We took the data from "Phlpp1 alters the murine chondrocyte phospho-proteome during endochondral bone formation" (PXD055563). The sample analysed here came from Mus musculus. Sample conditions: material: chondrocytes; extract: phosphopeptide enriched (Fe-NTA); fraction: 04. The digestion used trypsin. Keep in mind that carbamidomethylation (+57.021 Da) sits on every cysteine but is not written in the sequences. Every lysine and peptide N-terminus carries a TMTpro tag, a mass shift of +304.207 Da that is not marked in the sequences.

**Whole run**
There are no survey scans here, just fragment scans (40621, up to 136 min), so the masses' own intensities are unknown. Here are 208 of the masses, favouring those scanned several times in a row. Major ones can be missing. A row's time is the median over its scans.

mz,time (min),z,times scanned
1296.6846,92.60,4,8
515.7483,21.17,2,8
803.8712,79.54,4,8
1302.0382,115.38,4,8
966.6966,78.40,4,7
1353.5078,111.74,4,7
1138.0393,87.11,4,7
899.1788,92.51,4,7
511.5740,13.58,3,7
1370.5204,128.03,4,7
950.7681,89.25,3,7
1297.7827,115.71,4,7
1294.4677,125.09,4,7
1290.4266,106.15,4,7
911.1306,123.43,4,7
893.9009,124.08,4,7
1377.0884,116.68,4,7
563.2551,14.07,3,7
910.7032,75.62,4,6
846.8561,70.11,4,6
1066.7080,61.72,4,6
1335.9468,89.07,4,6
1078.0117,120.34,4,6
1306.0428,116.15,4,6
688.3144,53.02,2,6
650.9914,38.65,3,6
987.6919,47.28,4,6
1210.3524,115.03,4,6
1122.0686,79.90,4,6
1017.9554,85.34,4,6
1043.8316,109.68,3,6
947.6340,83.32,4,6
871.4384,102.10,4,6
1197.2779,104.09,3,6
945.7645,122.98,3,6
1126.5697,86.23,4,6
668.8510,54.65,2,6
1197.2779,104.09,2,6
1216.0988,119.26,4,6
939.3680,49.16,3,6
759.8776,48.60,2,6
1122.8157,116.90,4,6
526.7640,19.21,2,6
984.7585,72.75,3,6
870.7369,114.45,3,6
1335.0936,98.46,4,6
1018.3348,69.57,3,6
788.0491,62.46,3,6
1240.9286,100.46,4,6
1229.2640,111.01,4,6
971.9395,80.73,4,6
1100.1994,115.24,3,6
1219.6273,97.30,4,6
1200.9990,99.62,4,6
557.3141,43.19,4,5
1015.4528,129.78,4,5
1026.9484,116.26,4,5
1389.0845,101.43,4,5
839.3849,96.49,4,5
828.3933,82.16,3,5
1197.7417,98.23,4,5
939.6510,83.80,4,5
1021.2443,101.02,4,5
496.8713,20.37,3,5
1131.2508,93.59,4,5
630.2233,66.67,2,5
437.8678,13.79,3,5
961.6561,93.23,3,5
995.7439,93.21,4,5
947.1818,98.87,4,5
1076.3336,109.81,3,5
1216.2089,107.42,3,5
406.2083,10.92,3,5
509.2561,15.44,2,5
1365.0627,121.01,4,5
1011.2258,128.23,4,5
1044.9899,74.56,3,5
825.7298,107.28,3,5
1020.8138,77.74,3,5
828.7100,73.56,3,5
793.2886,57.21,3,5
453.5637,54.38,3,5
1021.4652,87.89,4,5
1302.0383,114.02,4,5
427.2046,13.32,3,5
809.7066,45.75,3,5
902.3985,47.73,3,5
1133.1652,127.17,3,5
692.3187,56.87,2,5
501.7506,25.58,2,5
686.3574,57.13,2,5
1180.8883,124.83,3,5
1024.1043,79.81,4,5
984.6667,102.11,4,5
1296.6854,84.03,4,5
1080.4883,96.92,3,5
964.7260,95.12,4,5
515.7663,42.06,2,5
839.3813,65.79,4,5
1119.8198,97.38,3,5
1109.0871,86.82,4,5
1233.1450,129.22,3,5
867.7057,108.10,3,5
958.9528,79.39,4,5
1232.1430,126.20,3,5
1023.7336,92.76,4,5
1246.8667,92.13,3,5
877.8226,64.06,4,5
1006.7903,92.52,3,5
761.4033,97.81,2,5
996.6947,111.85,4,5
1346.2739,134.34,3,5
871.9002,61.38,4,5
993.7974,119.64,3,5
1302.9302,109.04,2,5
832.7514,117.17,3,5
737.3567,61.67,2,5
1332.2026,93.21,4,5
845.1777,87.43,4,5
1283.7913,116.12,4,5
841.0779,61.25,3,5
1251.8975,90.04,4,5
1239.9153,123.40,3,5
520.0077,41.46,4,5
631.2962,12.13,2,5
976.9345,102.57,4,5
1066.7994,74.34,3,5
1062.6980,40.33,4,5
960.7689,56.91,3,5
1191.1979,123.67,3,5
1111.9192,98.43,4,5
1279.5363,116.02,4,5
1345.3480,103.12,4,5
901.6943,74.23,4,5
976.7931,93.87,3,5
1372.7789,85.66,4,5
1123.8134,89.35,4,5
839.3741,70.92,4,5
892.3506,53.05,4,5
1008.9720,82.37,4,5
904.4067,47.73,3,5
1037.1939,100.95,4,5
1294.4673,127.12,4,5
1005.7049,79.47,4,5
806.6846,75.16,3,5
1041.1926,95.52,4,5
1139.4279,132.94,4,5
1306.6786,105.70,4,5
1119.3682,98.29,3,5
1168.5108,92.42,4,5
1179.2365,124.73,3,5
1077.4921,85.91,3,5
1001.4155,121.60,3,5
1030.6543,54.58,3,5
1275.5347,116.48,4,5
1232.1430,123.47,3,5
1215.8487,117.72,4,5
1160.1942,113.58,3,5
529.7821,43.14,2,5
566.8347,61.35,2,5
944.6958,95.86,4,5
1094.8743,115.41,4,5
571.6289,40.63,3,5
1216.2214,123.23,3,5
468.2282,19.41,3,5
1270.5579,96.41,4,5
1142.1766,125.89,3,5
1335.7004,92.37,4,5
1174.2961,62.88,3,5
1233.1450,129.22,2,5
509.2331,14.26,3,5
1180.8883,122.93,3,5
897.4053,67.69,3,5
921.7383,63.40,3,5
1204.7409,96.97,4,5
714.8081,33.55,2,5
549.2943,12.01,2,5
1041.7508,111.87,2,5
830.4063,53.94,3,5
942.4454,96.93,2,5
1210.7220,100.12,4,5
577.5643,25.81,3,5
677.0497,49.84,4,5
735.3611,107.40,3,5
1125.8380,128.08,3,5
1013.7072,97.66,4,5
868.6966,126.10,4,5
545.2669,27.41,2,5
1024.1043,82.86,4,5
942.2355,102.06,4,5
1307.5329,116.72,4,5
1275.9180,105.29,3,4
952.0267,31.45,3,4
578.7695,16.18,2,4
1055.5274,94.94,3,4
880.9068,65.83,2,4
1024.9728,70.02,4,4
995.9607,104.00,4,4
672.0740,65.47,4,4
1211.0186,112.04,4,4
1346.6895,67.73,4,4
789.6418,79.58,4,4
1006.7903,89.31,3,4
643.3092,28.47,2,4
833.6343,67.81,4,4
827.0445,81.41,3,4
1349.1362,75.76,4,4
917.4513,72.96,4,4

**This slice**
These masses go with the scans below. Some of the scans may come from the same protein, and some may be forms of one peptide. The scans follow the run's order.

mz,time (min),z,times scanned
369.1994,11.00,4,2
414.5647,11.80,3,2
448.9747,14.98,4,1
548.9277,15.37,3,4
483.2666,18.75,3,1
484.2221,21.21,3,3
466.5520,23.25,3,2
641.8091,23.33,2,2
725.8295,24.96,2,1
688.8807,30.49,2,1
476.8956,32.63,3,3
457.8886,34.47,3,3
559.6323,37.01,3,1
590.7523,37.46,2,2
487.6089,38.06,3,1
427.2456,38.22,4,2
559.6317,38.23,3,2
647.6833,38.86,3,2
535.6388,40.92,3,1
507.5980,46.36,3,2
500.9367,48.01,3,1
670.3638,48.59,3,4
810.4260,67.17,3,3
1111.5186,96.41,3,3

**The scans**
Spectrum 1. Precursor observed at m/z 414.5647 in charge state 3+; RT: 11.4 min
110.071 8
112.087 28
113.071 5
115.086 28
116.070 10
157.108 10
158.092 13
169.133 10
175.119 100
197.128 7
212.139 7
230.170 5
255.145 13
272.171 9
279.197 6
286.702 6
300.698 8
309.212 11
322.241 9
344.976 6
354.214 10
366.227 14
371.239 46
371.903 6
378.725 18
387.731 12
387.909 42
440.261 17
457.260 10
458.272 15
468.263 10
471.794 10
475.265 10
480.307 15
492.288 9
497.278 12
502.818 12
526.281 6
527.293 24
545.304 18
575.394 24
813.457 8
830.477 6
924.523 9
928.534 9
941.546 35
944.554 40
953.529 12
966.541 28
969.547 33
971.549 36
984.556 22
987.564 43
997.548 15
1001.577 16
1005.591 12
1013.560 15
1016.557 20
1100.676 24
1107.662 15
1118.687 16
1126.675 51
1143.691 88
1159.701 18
Best hit: RRS[Phospho]SPVR - 0.45 or RRSS[Phospho]PVR - 0.30
Protein: Serine/arginine repetitive matrix protein 1 (Srrm1, Q52KI8), if the peptide is right
Annotation, assuming the first: 112.087 (immonium R-NH3), 157.108 (y1-H2O), 158.092 (y1-NH3), 175.119 (y1), 300.698 (b2-NH3^2), 309.212 (b2^2), 354.214 (y3-NH3), 371.239 (y3), 440.261 (y4-H2O), 458.272 (y4), 527.293 (y5-H3PO4)

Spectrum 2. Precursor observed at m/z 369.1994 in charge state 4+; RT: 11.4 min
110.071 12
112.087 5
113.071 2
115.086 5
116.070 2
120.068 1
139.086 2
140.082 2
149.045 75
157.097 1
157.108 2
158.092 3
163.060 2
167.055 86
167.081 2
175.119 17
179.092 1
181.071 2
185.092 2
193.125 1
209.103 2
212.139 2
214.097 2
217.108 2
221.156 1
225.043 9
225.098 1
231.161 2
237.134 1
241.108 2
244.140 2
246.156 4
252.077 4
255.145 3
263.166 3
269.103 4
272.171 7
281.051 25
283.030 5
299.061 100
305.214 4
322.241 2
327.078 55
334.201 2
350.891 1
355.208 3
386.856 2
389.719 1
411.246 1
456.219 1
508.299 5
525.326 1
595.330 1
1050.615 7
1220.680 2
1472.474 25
Best hit: RHS[Phospho]PSPRPR - 0.90
Protein: Serine/arginine repetitive matrix protein 1 (Srrm1, Q52KI8)
Annotation: 110.071 (immonium H), 112.087 (immonium R-NH3), 157.108 (y1-H2O), 158.092 (y1-NH3), 175.119 (y1), 231.161 (b1^2), 255.145 (y2-NH3), 263.166 (y4^2), 272.171 (y2), 305.214 (intact tag), 334.201 (b3-H3PO4^2), 355.208 (y6^2), 389.719 (y7-H3PO4^2), 411.246 (y3-NH3), 508.299 (y4-NH3), 525.326 (y4), 595.330 (y5-NH3)

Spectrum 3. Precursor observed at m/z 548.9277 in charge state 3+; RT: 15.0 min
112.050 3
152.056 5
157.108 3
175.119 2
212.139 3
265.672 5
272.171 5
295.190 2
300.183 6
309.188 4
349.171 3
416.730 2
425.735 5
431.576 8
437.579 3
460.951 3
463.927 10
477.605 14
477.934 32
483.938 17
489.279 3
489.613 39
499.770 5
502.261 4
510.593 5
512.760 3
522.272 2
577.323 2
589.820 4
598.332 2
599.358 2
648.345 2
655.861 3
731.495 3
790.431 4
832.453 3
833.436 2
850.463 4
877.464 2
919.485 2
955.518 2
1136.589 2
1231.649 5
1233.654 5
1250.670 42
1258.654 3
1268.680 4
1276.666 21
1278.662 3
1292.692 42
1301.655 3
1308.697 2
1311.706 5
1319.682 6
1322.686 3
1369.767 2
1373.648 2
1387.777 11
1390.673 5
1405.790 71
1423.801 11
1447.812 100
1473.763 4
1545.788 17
Best hit: S[Phospho]RS[Phospho]PSHTRPR - 0.90
Protein: Serine/arginine repetitive matrix protein 1 (Srrm1, Q52KI8)
Annotation: 157.108 (y1-H2O), 175.119 (y1), 265.672 (b2-H3PO4^2), 272.171 (y2), 349.171 (b3-H3PO4^2), 416.730 (y7-H2O^2), 425.735 (y7^2), 832.453 (y7-H2O), 833.436 (y7-NH3), 850.463 (y7), 919.485 (y8-H3PO4)

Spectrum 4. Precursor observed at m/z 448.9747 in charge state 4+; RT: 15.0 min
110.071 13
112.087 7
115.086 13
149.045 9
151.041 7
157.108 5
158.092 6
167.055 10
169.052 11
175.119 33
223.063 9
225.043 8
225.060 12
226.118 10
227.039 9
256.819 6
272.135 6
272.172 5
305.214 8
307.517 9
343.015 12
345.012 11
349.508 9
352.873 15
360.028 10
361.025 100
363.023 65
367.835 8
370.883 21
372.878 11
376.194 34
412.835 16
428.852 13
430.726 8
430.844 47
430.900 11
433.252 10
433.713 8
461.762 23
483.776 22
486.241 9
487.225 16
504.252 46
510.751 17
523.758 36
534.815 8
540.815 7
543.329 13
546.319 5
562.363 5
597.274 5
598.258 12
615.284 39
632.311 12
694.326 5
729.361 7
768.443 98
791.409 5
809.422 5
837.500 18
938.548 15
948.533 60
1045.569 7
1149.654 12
Best hit: TRHS[Phospho]PTPQQSNR - 0.98
Protein: Serine/arginine repetitive matrix protein 1 (Srrm1, Q52KI8)
Annotation: 110.071 (immonium H), 112.087 (immonium R-NH3), 157.108 (y1-H2O), 158.092 (y1-NH3), 175.119 (y1), 272.135 (y2-NH3), 305.214 (intact tag), 376.194 (y3), 433.252 (b5-H3PO4^2), 433.713 (b4^2), 483.776 (b6-H3PO4^2), 486.241 (y4-H2O), 487.225 (y4-NH3), 504.252 (y4), 523.758 (b6-H2O^2), 562.363 (b2), 615.284 (y5-NH3), 632.311 (y5), 729.361 (y6), 768.443 (b4-H3PO4)

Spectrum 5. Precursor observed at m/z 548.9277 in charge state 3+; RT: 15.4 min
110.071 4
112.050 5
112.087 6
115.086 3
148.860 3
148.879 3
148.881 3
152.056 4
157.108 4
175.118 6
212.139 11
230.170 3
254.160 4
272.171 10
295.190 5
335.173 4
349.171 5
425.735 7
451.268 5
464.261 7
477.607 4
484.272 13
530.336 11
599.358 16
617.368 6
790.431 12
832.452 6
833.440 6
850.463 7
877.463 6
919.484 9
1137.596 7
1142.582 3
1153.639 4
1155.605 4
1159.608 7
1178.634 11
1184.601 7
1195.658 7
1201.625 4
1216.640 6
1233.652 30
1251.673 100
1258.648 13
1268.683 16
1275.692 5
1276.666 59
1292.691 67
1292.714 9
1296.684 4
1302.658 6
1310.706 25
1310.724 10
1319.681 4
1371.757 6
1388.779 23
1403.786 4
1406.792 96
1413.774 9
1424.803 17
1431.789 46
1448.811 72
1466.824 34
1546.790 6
The same precursor as scan 3 and at about the same time. Shared peaks include that scan's y1, y2, y7 and y7^2.
Best hit: S[Phospho]RS[Phospho]PSHTRPR - 0.90
Protein: Serine/arginine repetitive matrix protein 1 (Srrm1, Q52KI8)
Annotation: 110.071 (immonium H), 112.087 (immonium R-NH3), 157.108 (y1-H2O), 175.118 (y1), 254.160 (y2-H2O), 272.171 (y2), 349.171 (b3-H3PO4^2), 425.735 (y7^2), 530.336 (b2-H3PO4), 832.452 (y7-H2O), 833.440 (y7-NH3), 850.463 (y7), 919.484 (y8-H3PO4)

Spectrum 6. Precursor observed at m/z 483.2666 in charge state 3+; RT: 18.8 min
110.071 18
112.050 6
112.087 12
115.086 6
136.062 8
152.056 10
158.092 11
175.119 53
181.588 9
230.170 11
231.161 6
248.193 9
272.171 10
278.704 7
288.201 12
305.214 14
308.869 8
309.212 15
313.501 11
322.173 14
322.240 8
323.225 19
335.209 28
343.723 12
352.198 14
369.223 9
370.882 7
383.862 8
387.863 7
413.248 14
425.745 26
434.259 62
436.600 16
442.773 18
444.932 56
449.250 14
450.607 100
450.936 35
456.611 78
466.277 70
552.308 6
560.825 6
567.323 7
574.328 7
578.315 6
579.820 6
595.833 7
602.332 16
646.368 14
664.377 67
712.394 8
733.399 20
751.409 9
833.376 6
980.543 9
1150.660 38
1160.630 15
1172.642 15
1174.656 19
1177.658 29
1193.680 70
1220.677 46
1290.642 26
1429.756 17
Best hit: RRS[Phospho]PTPPPR - 0.99
Protein: Serine/arginine repetitive matrix protein 1 (Srrm1, Q52KI8)
Annotation: 112.087 (immonium R-NH3), 158.092 (y1-NH3), 175.119 (y1), 231.161 (b1^2), 272.171 (y2), 305.214 (intact tag), 309.212 (b2^2), 343.723 (b3-H3PO4^2), 352.198 (y3-NH3), 369.223 (y3), 442.773 (b5-H3PO4^2), 449.250 (y4-NH3), 450.607 (precursor-H3PO4^3), 466.277 (y4), 567.323 (y5), 646.368 (y6-H2O), 664.377 (y6), 733.399 (y7-H3PO4)

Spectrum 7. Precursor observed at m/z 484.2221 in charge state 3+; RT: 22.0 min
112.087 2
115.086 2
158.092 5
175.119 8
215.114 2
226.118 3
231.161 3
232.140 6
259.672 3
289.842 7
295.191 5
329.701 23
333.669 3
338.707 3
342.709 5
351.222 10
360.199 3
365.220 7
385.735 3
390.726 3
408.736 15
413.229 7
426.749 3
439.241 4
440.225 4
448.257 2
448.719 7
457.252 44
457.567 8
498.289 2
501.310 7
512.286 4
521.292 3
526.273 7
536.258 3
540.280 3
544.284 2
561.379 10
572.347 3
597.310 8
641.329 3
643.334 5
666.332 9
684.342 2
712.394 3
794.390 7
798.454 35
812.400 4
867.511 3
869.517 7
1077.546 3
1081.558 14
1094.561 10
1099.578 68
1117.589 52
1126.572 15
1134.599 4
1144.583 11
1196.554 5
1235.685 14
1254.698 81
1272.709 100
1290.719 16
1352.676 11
Best hit: RGAS[Phospho]AS[Phospho]PQGR - 0.99
Protein: Serine/arginine repetitive matrix protein 1 (Srrm1, Q52KI8)
Annotation: 112.087 (immonium R-NH3), 158.092 (y1-NH3), 175.119 (y1), 215.114 (y2-NH3), 231.161 (b1^2), 232.140 (y2), 259.672 (b2^2), 295.191 (b3^2), 329.701 (b4-H3PO4^2), 360.199 (y3), 365.220 (b5-H3PO4^2), 439.241 (y4-H2O), 440.225 (y4-NH3), 448.719 (b6-H3PO4^2), 457.252 (y4), 501.310 (b2-NH3), 526.273 (y5-H3PO4), 561.379 (a3), 572.347 (b3-NH3), 597.310 (y6-H3PO4)

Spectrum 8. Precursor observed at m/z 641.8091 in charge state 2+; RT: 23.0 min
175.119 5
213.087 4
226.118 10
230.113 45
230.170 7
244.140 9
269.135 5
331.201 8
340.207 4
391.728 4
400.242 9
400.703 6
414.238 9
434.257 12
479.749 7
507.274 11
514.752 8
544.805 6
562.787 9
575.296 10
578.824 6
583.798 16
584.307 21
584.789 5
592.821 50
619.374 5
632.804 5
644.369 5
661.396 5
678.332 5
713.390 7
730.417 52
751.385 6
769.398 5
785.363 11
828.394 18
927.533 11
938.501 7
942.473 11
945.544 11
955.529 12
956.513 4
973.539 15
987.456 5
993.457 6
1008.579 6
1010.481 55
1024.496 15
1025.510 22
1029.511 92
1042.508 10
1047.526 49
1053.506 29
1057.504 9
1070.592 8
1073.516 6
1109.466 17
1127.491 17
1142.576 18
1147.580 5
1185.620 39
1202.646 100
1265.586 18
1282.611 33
Best hit: EARS[Phospho]PQPN - 0.99
Protein: Serine/arginine repetitive matrix protein 1 (Srrm1, Q52KI8)
Annotation: 213.087 (y2-NH3), 230.113 (y2), 414.238 (b5-H3PO4^2), 434.257 (b1), 592.821 (precursor-H3PO4^2), 632.804 (precursor-H2O^2), 644.369 (b3-NH3), 661.396 (b3), 730.417 (b4-H3PO4), 751.385 (y7-H3PO4), 828.394 (b4), 955.529 (b6-H3PO4), 1025.510 (a6), 1053.506 (b6), 1282.611 (precursor)

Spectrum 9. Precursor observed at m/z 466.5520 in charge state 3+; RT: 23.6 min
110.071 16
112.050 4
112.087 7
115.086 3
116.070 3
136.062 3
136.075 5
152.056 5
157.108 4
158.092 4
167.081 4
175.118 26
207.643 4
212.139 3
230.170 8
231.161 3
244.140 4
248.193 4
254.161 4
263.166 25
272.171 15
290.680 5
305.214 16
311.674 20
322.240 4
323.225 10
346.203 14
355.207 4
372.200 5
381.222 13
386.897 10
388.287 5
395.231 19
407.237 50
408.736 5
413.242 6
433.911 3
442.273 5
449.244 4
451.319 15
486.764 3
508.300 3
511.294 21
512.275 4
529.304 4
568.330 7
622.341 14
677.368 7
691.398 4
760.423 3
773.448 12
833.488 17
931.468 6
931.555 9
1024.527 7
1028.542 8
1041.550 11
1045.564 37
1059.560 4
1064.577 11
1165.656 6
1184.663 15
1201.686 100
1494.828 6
Against scan 2, this peptide measures about 76.13 Da lighter. Shared peaks include scan 2's y1, y2 and y4^2.
Best hit: HS[Phospho]PS[Phospho]PRPR - 0.99
Protein: Serine/arginine repetitive matrix protein 1 (Srrm1, Q52KI8)
Annotation: 110.071 (immonium H), 112.087 (immonium R-NH3), 157.108 (y1-H2O), 158.092 (y1-NH3), 175.118 (y1), 254.161 (y2-H2O), 263.166 (y4^2), 272.171 (y2), 305.214 (intact tag), 346.203 (y6-H3PO4^2), 442.273 (b1), 508.300 (y4-NH3), 511.294 (b2-H3PO4), 691.398 (y6-H3PO4)

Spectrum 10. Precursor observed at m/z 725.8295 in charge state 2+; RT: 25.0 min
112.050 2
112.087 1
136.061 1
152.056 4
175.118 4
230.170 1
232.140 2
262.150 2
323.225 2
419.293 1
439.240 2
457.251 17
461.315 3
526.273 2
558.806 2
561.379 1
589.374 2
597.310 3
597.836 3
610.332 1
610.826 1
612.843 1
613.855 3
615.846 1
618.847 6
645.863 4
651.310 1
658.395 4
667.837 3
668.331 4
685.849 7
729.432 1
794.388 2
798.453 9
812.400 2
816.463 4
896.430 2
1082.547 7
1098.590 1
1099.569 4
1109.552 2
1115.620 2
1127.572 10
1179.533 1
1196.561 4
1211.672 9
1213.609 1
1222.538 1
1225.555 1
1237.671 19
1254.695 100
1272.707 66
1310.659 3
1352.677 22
Same neutral mass as scan 7, at another charge, but 3 min later. Shared peaks include that scan's y1, y2 and y4.
Best hit: RGAS[Phospho]AS[Phospho]PQGR - 0.90
Protein: Serine/arginine repetitive matrix protein 1 (Srrm1, Q52KI8)
Annotation: 112.087 (immonium R-NH3), 175.118 (y1), 232.140 (y2), 439.240 (y4-H2O), 457.251 (y4), 461.315 (b1), 526.273 (y5-H3PO4), 561.379 (a3), 589.374 (b3), 597.310 (y6-H3PO4), 658.395 (b4-H3PO4), 729.432 (b5-H3PO4), 896.430 (b6-H3PO4)

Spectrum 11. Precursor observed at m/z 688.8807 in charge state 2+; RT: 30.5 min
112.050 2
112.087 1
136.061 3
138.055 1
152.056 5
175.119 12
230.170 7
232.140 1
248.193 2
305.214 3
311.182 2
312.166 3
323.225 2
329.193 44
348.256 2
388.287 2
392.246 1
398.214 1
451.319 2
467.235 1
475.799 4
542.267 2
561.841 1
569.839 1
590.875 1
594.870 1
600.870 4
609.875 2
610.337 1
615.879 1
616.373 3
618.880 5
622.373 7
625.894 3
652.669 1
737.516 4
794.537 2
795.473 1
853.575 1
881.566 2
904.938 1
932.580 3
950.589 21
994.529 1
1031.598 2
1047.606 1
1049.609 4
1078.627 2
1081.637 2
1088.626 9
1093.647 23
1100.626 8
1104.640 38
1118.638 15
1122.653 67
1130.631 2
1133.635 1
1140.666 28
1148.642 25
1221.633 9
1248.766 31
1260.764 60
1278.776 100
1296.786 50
Best hit: KGSS[Phospho]PGR - 0.90
Protein: Serine/arginine repetitive matrix protein 1 (Srrm1, Q52KI8)
Annotation: 112.087 (immonium R-NH3), 175.119 (y1), 232.140 (y2), 305.214 (intact tag), 311.182 (y3-H2O), 312.166 (y3-NH3), 329.193 (y3), 398.214 (y4-H3PO4), 475.799 (b4-H3PO4^2), 542.267 (y6-H3PO4), 737.516 (b1), 794.537 (b2), 853.575 (a3), 881.566 (b3), 950.589 (b4-H3PO4)

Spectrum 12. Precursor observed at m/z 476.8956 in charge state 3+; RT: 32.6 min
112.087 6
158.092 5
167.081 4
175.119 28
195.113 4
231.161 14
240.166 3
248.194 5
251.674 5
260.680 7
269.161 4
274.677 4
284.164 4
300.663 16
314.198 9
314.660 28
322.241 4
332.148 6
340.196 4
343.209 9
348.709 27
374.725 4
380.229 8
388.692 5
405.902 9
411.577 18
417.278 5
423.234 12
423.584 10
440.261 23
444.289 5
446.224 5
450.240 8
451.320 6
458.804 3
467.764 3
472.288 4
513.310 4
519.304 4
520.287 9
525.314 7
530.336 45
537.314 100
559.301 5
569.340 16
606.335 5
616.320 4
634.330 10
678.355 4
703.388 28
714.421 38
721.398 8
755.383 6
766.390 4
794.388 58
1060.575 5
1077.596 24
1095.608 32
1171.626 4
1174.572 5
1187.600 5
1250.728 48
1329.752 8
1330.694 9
Best hit: RS[Phospho]PS[Phospho]PPPAR - 0.99
Protein: Serine/arginine repetitive matrix protein 1 (Srrm1, Q52KI8)
Annotation: 112.087 (immonium R-NH3), 158.092 (y1-NH3), 175.119 (y1), 195.113 (internal-PP), 231.161 (b1^2), 269.161 (y5^2), 314.198 (b3-H3PO4^2), 314.660 (b2^2), 343.209 (y3), 423.234 (y4-NH3), 440.261 (y4), 446.224 (b5-H3PO4^2), 520.287 (y5-NH3), 530.336 (b2-H3PO4), 537.314 (y5), 606.335 (y6-H3PO4), 703.388 (y7-H3PO4), 794.388 (b4-H3PO4)

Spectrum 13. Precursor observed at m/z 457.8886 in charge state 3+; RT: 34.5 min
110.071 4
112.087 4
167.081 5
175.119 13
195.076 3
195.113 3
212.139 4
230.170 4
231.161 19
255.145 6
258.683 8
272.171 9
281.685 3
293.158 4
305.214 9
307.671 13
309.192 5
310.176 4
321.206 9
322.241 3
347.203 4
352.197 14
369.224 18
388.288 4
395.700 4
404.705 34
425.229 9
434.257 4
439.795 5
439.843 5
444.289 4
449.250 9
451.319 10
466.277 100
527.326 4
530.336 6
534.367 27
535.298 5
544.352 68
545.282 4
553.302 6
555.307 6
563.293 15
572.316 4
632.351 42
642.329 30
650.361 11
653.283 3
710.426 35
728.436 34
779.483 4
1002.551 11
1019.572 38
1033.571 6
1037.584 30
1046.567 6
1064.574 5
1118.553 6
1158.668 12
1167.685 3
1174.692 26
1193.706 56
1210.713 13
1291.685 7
Best hit: RT[Phospho]PS[Phospho]PPPR - 0.99
Protein: Serine/arginine repetitive matrix protein 1 (Srrm1, Q52KI8)
Annotation: 112.087 (immonium R-NH3), 175.119 (y1), 195.113 (internal-PP), 231.161 (b1^2), 255.145 (y2-NH3), 272.171 (y2), 305.214 (intact tag), 321.206 (b3-H3PO4^2), 352.197 (y3-NH3), 369.224 (y3), 404.705 (b4-H3PO4^2), 425.229 (precursor-H3PO4^3), 449.250 (y4-NH3), 466.277 (y4), 535.298 (y5-H3PO4), 544.352 (b2-H3PO4), 632.351 (y6-H3PO4), 642.329 (b2)

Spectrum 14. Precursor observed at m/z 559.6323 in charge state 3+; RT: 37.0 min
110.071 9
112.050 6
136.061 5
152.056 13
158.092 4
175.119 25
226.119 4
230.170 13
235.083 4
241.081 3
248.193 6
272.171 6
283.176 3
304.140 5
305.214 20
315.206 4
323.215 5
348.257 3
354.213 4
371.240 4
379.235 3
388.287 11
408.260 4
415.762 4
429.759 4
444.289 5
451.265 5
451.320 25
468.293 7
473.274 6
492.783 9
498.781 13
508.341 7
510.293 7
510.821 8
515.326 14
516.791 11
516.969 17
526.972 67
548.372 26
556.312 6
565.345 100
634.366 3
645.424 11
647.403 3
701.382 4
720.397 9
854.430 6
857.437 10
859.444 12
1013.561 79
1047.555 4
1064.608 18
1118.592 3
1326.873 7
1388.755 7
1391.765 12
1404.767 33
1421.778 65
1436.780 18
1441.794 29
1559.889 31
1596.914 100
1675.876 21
Best hit: RAPQTSS[Phospho]PPPVR - 0.95
Protein: Serine/arginine repetitive matrix protein 1 (Srrm1, Q52KI8)
Annotation: 158.092 (y1-NH3), 175.119 (y1), 283.176 (y5^2), 305.214 (intact tag), 315.206 (b3^2), 354.213 (y3-NH3), 371.240 (y3), 379.235 (b4^2), 429.759 (b5^2), 451.265 (y4-NH3), 468.293 (y4), 473.274 (b6^2), 515.326 (b2-NH3), 526.972 (precursor-H3PO4^3), 556.312 (b8-H3PO4^2), 565.345 (y5), 634.366 (y6-H3PO4), 1047.555 (y10-H3PO4), 1118.592 (y11-H3PO4)

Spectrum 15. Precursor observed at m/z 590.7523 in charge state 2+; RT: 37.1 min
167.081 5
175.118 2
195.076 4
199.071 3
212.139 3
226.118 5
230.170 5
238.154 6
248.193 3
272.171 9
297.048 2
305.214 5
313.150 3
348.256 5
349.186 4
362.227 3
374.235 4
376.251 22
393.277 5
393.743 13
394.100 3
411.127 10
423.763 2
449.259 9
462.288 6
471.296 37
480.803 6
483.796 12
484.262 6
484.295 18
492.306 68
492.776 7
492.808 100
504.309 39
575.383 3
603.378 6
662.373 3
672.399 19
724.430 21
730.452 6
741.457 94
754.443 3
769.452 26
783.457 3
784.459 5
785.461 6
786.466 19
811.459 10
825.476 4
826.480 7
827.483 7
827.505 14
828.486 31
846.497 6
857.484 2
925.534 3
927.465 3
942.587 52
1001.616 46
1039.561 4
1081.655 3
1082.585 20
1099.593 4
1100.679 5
Best hit: AQVS[Phospho]PQS[Phospho] - 0.99
Protein: Serine/arginine repetitive matrix protein 1 (Srrm1, Q52KI8)
Annotation: 297.048 (y2-NH3), 305.214 (intact tag), 313.150 (y3-H3PO4), 348.256 (a1), 376.251 (b1), 394.100 (y3-NH3), 411.127 (y3), 504.309 (b2), 575.383 (a3), 603.378 (b3), 672.399 (b4-H3PO4), 769.452 (b5-H3PO4)

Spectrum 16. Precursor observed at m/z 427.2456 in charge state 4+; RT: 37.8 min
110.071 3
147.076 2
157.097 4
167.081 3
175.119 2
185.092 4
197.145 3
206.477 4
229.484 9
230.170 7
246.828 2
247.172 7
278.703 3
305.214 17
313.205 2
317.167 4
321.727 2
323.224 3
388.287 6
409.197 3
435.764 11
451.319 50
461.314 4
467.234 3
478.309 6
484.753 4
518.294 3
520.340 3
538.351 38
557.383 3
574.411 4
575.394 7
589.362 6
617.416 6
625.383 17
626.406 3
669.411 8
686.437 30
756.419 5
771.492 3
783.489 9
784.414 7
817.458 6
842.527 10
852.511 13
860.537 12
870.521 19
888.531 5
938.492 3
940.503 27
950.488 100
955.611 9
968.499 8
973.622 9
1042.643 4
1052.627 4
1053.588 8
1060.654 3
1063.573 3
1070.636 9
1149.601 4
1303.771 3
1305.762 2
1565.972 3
Best hit: RRS[Phospho]PSLSSK - 0.99
Protein: Serine/arginine repetitive matrix protein 1 (Srrm1, Q52KI8)
Annotation: 157.097 (internal-PS-CO), 167.081 (internal-PS-H2O), 185.092 (internal-PS), 206.477 (b2^3), 305.214 (intact tag), 435.764 (b5-H3PO4^2), 451.319 (y1), 461.314 (b1), 484.753 (b5^2), 520.340 (y2-H2O), 538.351 (y2), 617.416 (b2), 625.383 (y3), 686.437 (b3-H3PO4), 756.419 (a3), 783.489 (b4-H3PO4), 784.414 (b3), 870.521 (b5-H3PO4), 940.503 (a5), 950.488 (b5-H2O), 968.499 (b5), 1063.573 (b6-H2O), 1070.636 (b7-H3PO4)

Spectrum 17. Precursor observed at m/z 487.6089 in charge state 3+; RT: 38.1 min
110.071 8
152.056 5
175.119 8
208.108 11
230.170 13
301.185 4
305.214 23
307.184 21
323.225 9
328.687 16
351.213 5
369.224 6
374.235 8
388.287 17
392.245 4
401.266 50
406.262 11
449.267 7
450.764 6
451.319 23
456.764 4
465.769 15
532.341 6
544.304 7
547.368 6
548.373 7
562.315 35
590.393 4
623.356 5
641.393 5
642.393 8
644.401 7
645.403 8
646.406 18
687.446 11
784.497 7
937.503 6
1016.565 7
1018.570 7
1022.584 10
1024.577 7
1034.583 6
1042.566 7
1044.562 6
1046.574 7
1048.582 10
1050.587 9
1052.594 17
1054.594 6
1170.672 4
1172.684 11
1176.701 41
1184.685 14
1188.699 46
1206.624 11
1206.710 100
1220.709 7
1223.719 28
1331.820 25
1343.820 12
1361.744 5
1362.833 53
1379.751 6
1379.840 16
Best hit: TSS[Phospho]PPRK - 0.65 or TS[Phospho]SPPRK - 0.30
Protein: Serine/arginine repetitive matrix protein 1 (Srrm1, Q52KI8) (or a close relative)
Annotation, assuming the first: 305.214 (intact tag), 401.266 (y4^2), 406.262 (b1), 451.319 (y1), 456.764 (b6-H3PO4^2), 562.315 (b3-H3PO4), 590.393 (y2-NH3), 687.446 (y3-NH3), 784.497 (y4-NH3)

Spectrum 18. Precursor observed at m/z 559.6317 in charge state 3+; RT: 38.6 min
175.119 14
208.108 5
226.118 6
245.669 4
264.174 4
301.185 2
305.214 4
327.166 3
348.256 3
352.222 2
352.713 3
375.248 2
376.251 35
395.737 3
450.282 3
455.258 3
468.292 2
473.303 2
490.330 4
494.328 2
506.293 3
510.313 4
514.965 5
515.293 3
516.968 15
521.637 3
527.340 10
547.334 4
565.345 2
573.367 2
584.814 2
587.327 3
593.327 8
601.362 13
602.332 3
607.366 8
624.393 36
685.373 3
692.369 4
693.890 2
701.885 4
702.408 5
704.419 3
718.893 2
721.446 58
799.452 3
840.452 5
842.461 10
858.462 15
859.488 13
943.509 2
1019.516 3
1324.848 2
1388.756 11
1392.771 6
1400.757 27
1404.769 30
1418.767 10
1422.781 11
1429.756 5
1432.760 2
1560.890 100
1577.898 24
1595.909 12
Best hit: APQTSS[Phospho]PPPVRR - 0.98
Protein: Serine/arginine repetitive matrix protein 1 (Srrm1, Q52KI8)
Annotation: 175.119 (y1), 226.118 (internal-PQ), 264.174 (y4^2), 305.214 (intact tag), 327.166 (internal-PQT), 348.256 (a1), 352.713 (y6-NH3^2), 376.251 (b1), 395.737 (y7-H3PO4^2), 450.282 (internal-PPVR), 473.303 (b2), 510.313 (y4-NH3), 527.340 (y4), 547.334 (internal-PPPVR), 573.367 (a3), 601.362 (b3), 602.332 (y11-H3PO4^2), 607.366 (y5-NH3), 624.393 (y5), 702.408 (b4), 704.419 (y6-NH3), 721.446 (y6), 858.462 (b6-H3PO4)

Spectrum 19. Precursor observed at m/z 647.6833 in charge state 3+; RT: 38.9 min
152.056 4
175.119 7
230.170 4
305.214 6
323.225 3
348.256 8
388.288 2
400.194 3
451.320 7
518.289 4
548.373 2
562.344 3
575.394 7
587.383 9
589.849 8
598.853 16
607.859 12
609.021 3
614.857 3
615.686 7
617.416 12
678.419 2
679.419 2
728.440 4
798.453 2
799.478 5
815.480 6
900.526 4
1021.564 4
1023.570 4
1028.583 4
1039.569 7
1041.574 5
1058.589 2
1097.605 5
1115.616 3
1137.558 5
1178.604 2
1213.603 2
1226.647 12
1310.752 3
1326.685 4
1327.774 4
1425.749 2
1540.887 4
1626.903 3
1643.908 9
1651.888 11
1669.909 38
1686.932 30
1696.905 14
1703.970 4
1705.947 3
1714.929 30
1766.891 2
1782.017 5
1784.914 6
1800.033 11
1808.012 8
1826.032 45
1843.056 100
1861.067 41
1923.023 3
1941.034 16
Best hit: RRES[Phospho]QTALVVNQR - 0.90
Protein: Transmembrane protein 100 (Tmem100, Q9CQG9)
Annotation: 175.119 (y1), 305.214 (intact tag), 400.194 (y3-NH3), 614.857 (b8-H3PO4^2), 617.416 (b2), 728.440 (y6), 799.478 (y7), 815.480 (b4-H3PO4), 900.526 (y8), 1028.583 (y9), 1097.605 (y10-H3PO4), 1115.616 (b7-H3PO4), 1213.603 (b7), 1226.647 (y11-H3PO4), 1326.685 (b8), 1327.774 (b9-H3PO4), 1425.749 (b9), 1540.887 (b11-H3PO4), 1941.034 (precursor)

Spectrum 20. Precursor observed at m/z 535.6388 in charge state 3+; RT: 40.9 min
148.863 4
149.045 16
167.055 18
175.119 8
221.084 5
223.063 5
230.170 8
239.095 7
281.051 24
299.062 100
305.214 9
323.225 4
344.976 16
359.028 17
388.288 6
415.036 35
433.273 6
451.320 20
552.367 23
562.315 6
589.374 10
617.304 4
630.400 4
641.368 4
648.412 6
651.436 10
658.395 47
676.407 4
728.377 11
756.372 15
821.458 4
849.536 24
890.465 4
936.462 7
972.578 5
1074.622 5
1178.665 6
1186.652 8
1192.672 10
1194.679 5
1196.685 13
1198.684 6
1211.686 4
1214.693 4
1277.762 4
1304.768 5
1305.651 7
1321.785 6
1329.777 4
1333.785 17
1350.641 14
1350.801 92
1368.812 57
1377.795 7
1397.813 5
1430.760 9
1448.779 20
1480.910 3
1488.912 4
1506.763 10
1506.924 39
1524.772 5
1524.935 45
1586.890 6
Best hit: QRS[Phospho]PTVTK - 0.98
Protein: Serine/arginine repetitive matrix protein 1 (Srrm1, Q52KI8)
Annotation: 305.214 (intact tag), 433.273 (b1), 451.320 (y1), 552.367 (y2), 589.374 (b2), 651.436 (y3), 658.395 (b3-H3PO4), 728.377 (a3), 756.372 (b3), 849.536 (y5), 936.462 (b5-H2O)

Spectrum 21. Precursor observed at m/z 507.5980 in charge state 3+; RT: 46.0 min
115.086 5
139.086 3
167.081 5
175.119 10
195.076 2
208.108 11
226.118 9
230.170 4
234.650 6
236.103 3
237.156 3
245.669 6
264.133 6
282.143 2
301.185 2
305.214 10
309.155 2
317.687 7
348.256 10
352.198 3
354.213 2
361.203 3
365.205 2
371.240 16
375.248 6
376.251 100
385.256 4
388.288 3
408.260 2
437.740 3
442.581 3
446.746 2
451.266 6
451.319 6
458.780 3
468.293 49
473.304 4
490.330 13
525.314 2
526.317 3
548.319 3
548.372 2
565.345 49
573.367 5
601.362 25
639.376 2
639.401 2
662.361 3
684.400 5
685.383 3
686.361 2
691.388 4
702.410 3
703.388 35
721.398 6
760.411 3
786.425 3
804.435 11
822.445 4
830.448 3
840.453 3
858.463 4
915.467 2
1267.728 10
Relative to scan 18, the neutral mass is about 156.10 Da lighter. Shared peaks include that scan's b1, b2, b3, b4 and y1. Shifted by that mass: that scan's y4 to 371.240 (y3 here), y5 to 468.293 (y4 here), y6 to 565.345 (y5 here).
Best hit: APQTSS[Phospho]PPPVR - 0.98
Protein: Serine/arginine repetitive matrix protein 1 (Srrm1, Q52KI8)
Annotation: 175.119 (y1), 226.118 (internal-PQ), 234.650 (y4^2), 305.214 (intact tag), 317.687 (y6-H3PO4^2), 348.256 (a1), 354.213 (y3-NH3), 361.203 (y7-H3PO4^2), 371.240 (y3), 376.251 (b1), 451.266 (y4-NH3), 468.293 (y4), 473.304 (b2), 548.319 (y5-NH3), 565.345 (y5), 573.367 (a3), 601.362 (b3), 684.400 (b4-H2O), 685.383 (b4-NH3), 702.410 (b4), 721.398 (y7-H3PO4), 822.445 (y8-H3PO4), 858.463 (b6-H3PO4)

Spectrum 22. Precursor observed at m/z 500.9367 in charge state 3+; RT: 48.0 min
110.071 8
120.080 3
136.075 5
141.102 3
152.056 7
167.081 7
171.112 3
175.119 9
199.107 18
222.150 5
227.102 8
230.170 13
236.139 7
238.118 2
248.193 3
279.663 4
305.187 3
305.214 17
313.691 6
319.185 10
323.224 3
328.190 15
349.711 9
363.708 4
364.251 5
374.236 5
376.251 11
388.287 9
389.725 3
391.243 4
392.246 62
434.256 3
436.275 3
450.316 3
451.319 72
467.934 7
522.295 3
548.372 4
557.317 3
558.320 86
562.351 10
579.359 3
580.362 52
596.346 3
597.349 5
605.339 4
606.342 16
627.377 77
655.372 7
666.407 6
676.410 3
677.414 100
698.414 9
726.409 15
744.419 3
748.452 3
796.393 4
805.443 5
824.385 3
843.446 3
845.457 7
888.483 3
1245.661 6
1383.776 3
Best hit: SPS[Phospho]PAPEK - 0.99
Protein: Serine/arginine repetitive matrix protein 1 (Srrm1, Q52KI8)
Annotation: 199.107 (internal-PE-CO), 227.102 (internal-PE), 305.214 (intact tag), 364.251 (a1), 392.246 (b1), 451.319 (y1), 558.320 (b3-H3PO4), 562.351 (y2-H2O), 580.362 (y2), 655.372 (b4-H3PO4), 677.414 (y3), 726.409 (b5-H3PO4), 748.452 (y4), 796.393 (a5), 824.385 (b5)

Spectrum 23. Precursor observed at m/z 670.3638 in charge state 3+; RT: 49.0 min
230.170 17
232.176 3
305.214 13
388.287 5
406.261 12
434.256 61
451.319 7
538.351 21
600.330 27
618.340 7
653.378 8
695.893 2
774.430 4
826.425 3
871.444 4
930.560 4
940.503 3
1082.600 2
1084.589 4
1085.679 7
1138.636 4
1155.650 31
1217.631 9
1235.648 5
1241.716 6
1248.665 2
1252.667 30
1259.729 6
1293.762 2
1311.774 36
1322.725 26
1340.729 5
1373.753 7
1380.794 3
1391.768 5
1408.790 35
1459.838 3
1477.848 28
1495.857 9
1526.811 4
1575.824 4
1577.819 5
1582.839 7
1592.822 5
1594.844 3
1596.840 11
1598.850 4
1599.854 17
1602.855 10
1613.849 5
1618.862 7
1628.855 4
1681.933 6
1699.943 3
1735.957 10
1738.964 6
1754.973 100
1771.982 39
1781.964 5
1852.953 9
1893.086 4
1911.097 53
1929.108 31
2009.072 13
Best hit: EPSPEKN[Deamidated]S[Phospho]K - 0.90
Protein: Serine/arginine repetitive matrix protein 1 (Srrm1, Q52KI8)
Annotation: 305.214 (intact tag), 406.261 (a1), 434.256 (b1), 451.319 (y1), 600.330 (b3-H2O), 618.340 (b3), 774.430 (internal-PEKN[Deamidated]), 826.425 (b5-H2O), 1293.762 (y6-H3PO4), 1373.753 (b7-H2O), 1380.794 (y7-H3PO4), 1391.768 (b7), 1477.848 (y8-H3PO4), 1575.824 (y8), 2009.072 (precursor)

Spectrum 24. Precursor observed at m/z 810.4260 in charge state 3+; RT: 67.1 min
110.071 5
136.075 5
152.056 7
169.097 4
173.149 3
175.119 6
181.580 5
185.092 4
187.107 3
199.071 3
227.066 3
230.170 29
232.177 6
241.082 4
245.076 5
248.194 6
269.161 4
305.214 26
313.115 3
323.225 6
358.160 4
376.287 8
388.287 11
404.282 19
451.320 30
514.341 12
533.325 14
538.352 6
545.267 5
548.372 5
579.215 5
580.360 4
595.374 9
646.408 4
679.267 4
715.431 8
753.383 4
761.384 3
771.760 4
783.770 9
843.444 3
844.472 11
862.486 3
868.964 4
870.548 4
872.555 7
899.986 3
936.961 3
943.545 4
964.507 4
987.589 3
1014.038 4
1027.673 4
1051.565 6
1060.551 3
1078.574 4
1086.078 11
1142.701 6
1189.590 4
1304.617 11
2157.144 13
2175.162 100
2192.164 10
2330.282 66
Best hit: VELSES[Phospho]EEDKGSK - 0.60 or VELS[Phospho]ESEEDKGSK - 0.35
Protein: Serine/arginine repetitive matrix protein 1 (Srrm1, Q52KI8)
Annotation, assuming the first: 305.214 (intact tag), 376.287 (a1), 404.282 (b1), 451.320 (y1), 514.341 (y4^2), 533.325 (b2), 538.352 (y2), 595.374 (y3), 646.408 (b3), 715.431 (b4-H2O), 843.444 (y10-H3PO4^2), 844.472 (b5-H2O), 862.486 (b5), 868.964 (b10-H3PO4^2), 899.986 (y11-H3PO4^2), 964.507 (y12-H3PO4^2), 1027.673 (y4), 1060.551 (b7-H3PO4), 1142.701 (y5), 1189.590 (b8-H3PO4), 1304.617 (b9-H3PO4)

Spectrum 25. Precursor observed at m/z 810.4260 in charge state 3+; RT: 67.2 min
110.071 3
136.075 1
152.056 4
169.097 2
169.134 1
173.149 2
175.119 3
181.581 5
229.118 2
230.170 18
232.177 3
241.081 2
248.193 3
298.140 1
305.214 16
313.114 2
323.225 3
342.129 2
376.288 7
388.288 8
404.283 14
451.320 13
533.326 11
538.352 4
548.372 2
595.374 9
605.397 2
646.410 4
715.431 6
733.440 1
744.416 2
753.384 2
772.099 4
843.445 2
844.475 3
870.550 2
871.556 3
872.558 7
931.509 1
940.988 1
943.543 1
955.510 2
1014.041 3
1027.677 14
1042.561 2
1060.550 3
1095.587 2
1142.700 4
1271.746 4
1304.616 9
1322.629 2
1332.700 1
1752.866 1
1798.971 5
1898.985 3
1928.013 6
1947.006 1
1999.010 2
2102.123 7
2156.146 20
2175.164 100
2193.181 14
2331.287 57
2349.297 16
Best hit: VELS[Phospho]ESEEDKGSK - 0.65 or VELSES[Phospho]EEDKGSK - 0.30
Protein: Serine/arginine repetitive matrix protein 1 (Srrm1, Q52KI8)
Annotation, assuming the first: 305.214 (intact tag), 376.288 (a1), 404.283 (b1), 451.320 (y1), 533.326 (b2), 538.352 (y2), 595.374 (y3), 646.410 (b3), 715.431 (b4-H3PO4), 744.416 (y8^2), 843.445 (y10-H3PO4^2), 844.475 (b5-H3PO4), 931.509 (b6-H3PO4), 940.988 (b12-H3PO4^2), 1027.677 (y4), 1060.550 (b7-H3PO4), 1142.700 (y5), 1271.746 (y6), 1304.616 (b9-H3PO4), 1798.971 (y11-H3PO4), 1928.013 (y12-H3PO4)

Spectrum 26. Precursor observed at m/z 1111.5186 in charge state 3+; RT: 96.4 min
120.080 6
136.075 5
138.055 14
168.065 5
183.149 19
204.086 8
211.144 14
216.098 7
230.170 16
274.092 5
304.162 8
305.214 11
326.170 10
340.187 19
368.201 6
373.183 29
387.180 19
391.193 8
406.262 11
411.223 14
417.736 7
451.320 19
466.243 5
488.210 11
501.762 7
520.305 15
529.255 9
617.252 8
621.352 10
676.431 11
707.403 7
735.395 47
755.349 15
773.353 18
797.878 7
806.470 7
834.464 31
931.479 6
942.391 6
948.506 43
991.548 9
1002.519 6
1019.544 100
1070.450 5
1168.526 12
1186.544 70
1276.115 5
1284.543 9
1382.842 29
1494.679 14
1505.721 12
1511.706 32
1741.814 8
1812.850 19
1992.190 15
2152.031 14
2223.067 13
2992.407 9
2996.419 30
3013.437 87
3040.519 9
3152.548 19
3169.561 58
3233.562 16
Best hit: unassigned

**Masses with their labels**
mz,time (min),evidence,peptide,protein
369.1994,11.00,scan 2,RHS[Phospho]PSPRPR,Srrm1
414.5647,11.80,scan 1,RRS[Phospho]SPVR (only a guess),"Srrm1, if the peptide is right"
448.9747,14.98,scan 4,TRHS[Phospho]PTPQQSNR,Srrm1
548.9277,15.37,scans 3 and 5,S[Phospho]RS[Phospho]PSHTRPR,Srrm1
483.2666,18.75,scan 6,RRS[Phospho]PTPPPR,Srrm1
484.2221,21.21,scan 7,RGAS[Phospho]AS[Phospho]PQGR,Srrm1
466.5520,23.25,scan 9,HS[Phospho]PS[Phospho]PRPR,Srrm1
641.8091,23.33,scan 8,EARS[Phospho]PQPN,Srrm1
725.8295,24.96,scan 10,RGAS[Phospho]AS[Phospho]PQGR,Srrm1
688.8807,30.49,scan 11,KGSS[Phospho]PGR,Srrm1
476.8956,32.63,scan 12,RS[Phospho]PS[Phospho]PPPAR,Srrm1
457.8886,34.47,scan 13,RT[Phospho]PS[Phospho]PPPR,Srrm1
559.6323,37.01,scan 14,RAPQTSS[Phospho]PPPVR,Srrm1
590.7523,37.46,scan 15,AQVS[Phospho]PQS[Phospho],Srrm1
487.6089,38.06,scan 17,TSS[Phospho]PPRK (site uncertain),Srrm1 (or a close relative)
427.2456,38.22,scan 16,RRS[Phospho]PSLSSK,Srrm1
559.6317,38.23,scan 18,APQTSS[Phospho]PPPVRR,Srrm1
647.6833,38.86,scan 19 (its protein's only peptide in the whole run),RRES[Phospho]QTALVVNQR,Tmem100 (rests on one peptide)
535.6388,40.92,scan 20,QRS[Phospho]PTVTK,Srrm1
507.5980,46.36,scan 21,APQTSS[Phospho]PPPVR,Srrm1
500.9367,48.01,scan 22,SPS[Phospho]PAPEK,Srrm1
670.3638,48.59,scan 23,EPSPEKN[Deamidated]S[Phospho]K,Srrm1
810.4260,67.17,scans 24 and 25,VELS[Phospho]ESEEDKGSK (site uncertain),Srrm1
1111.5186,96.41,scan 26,unknown,-

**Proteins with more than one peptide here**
- Scans 2, 3, 4, 5, 6, 7, 8, 9, 10, 11, 12, 13, 14, 15, 16, 17, 18, 20, 21, 22, 23, 24 and 25: 20 peptides of Serine/arginine repetitive matrix protein 1 (Srrm1, Q52KI8). These scans cover residues 209-216, 258-266, 288-297, 376-382, 409-420, 458-470, 560-568, 589-597, 599-606, 662-678, 681-687, 691-698, 700-729 and 940-946 of its 946 residues. 1 of the peptides could also come from a close relative. Scan 1 may belong here too.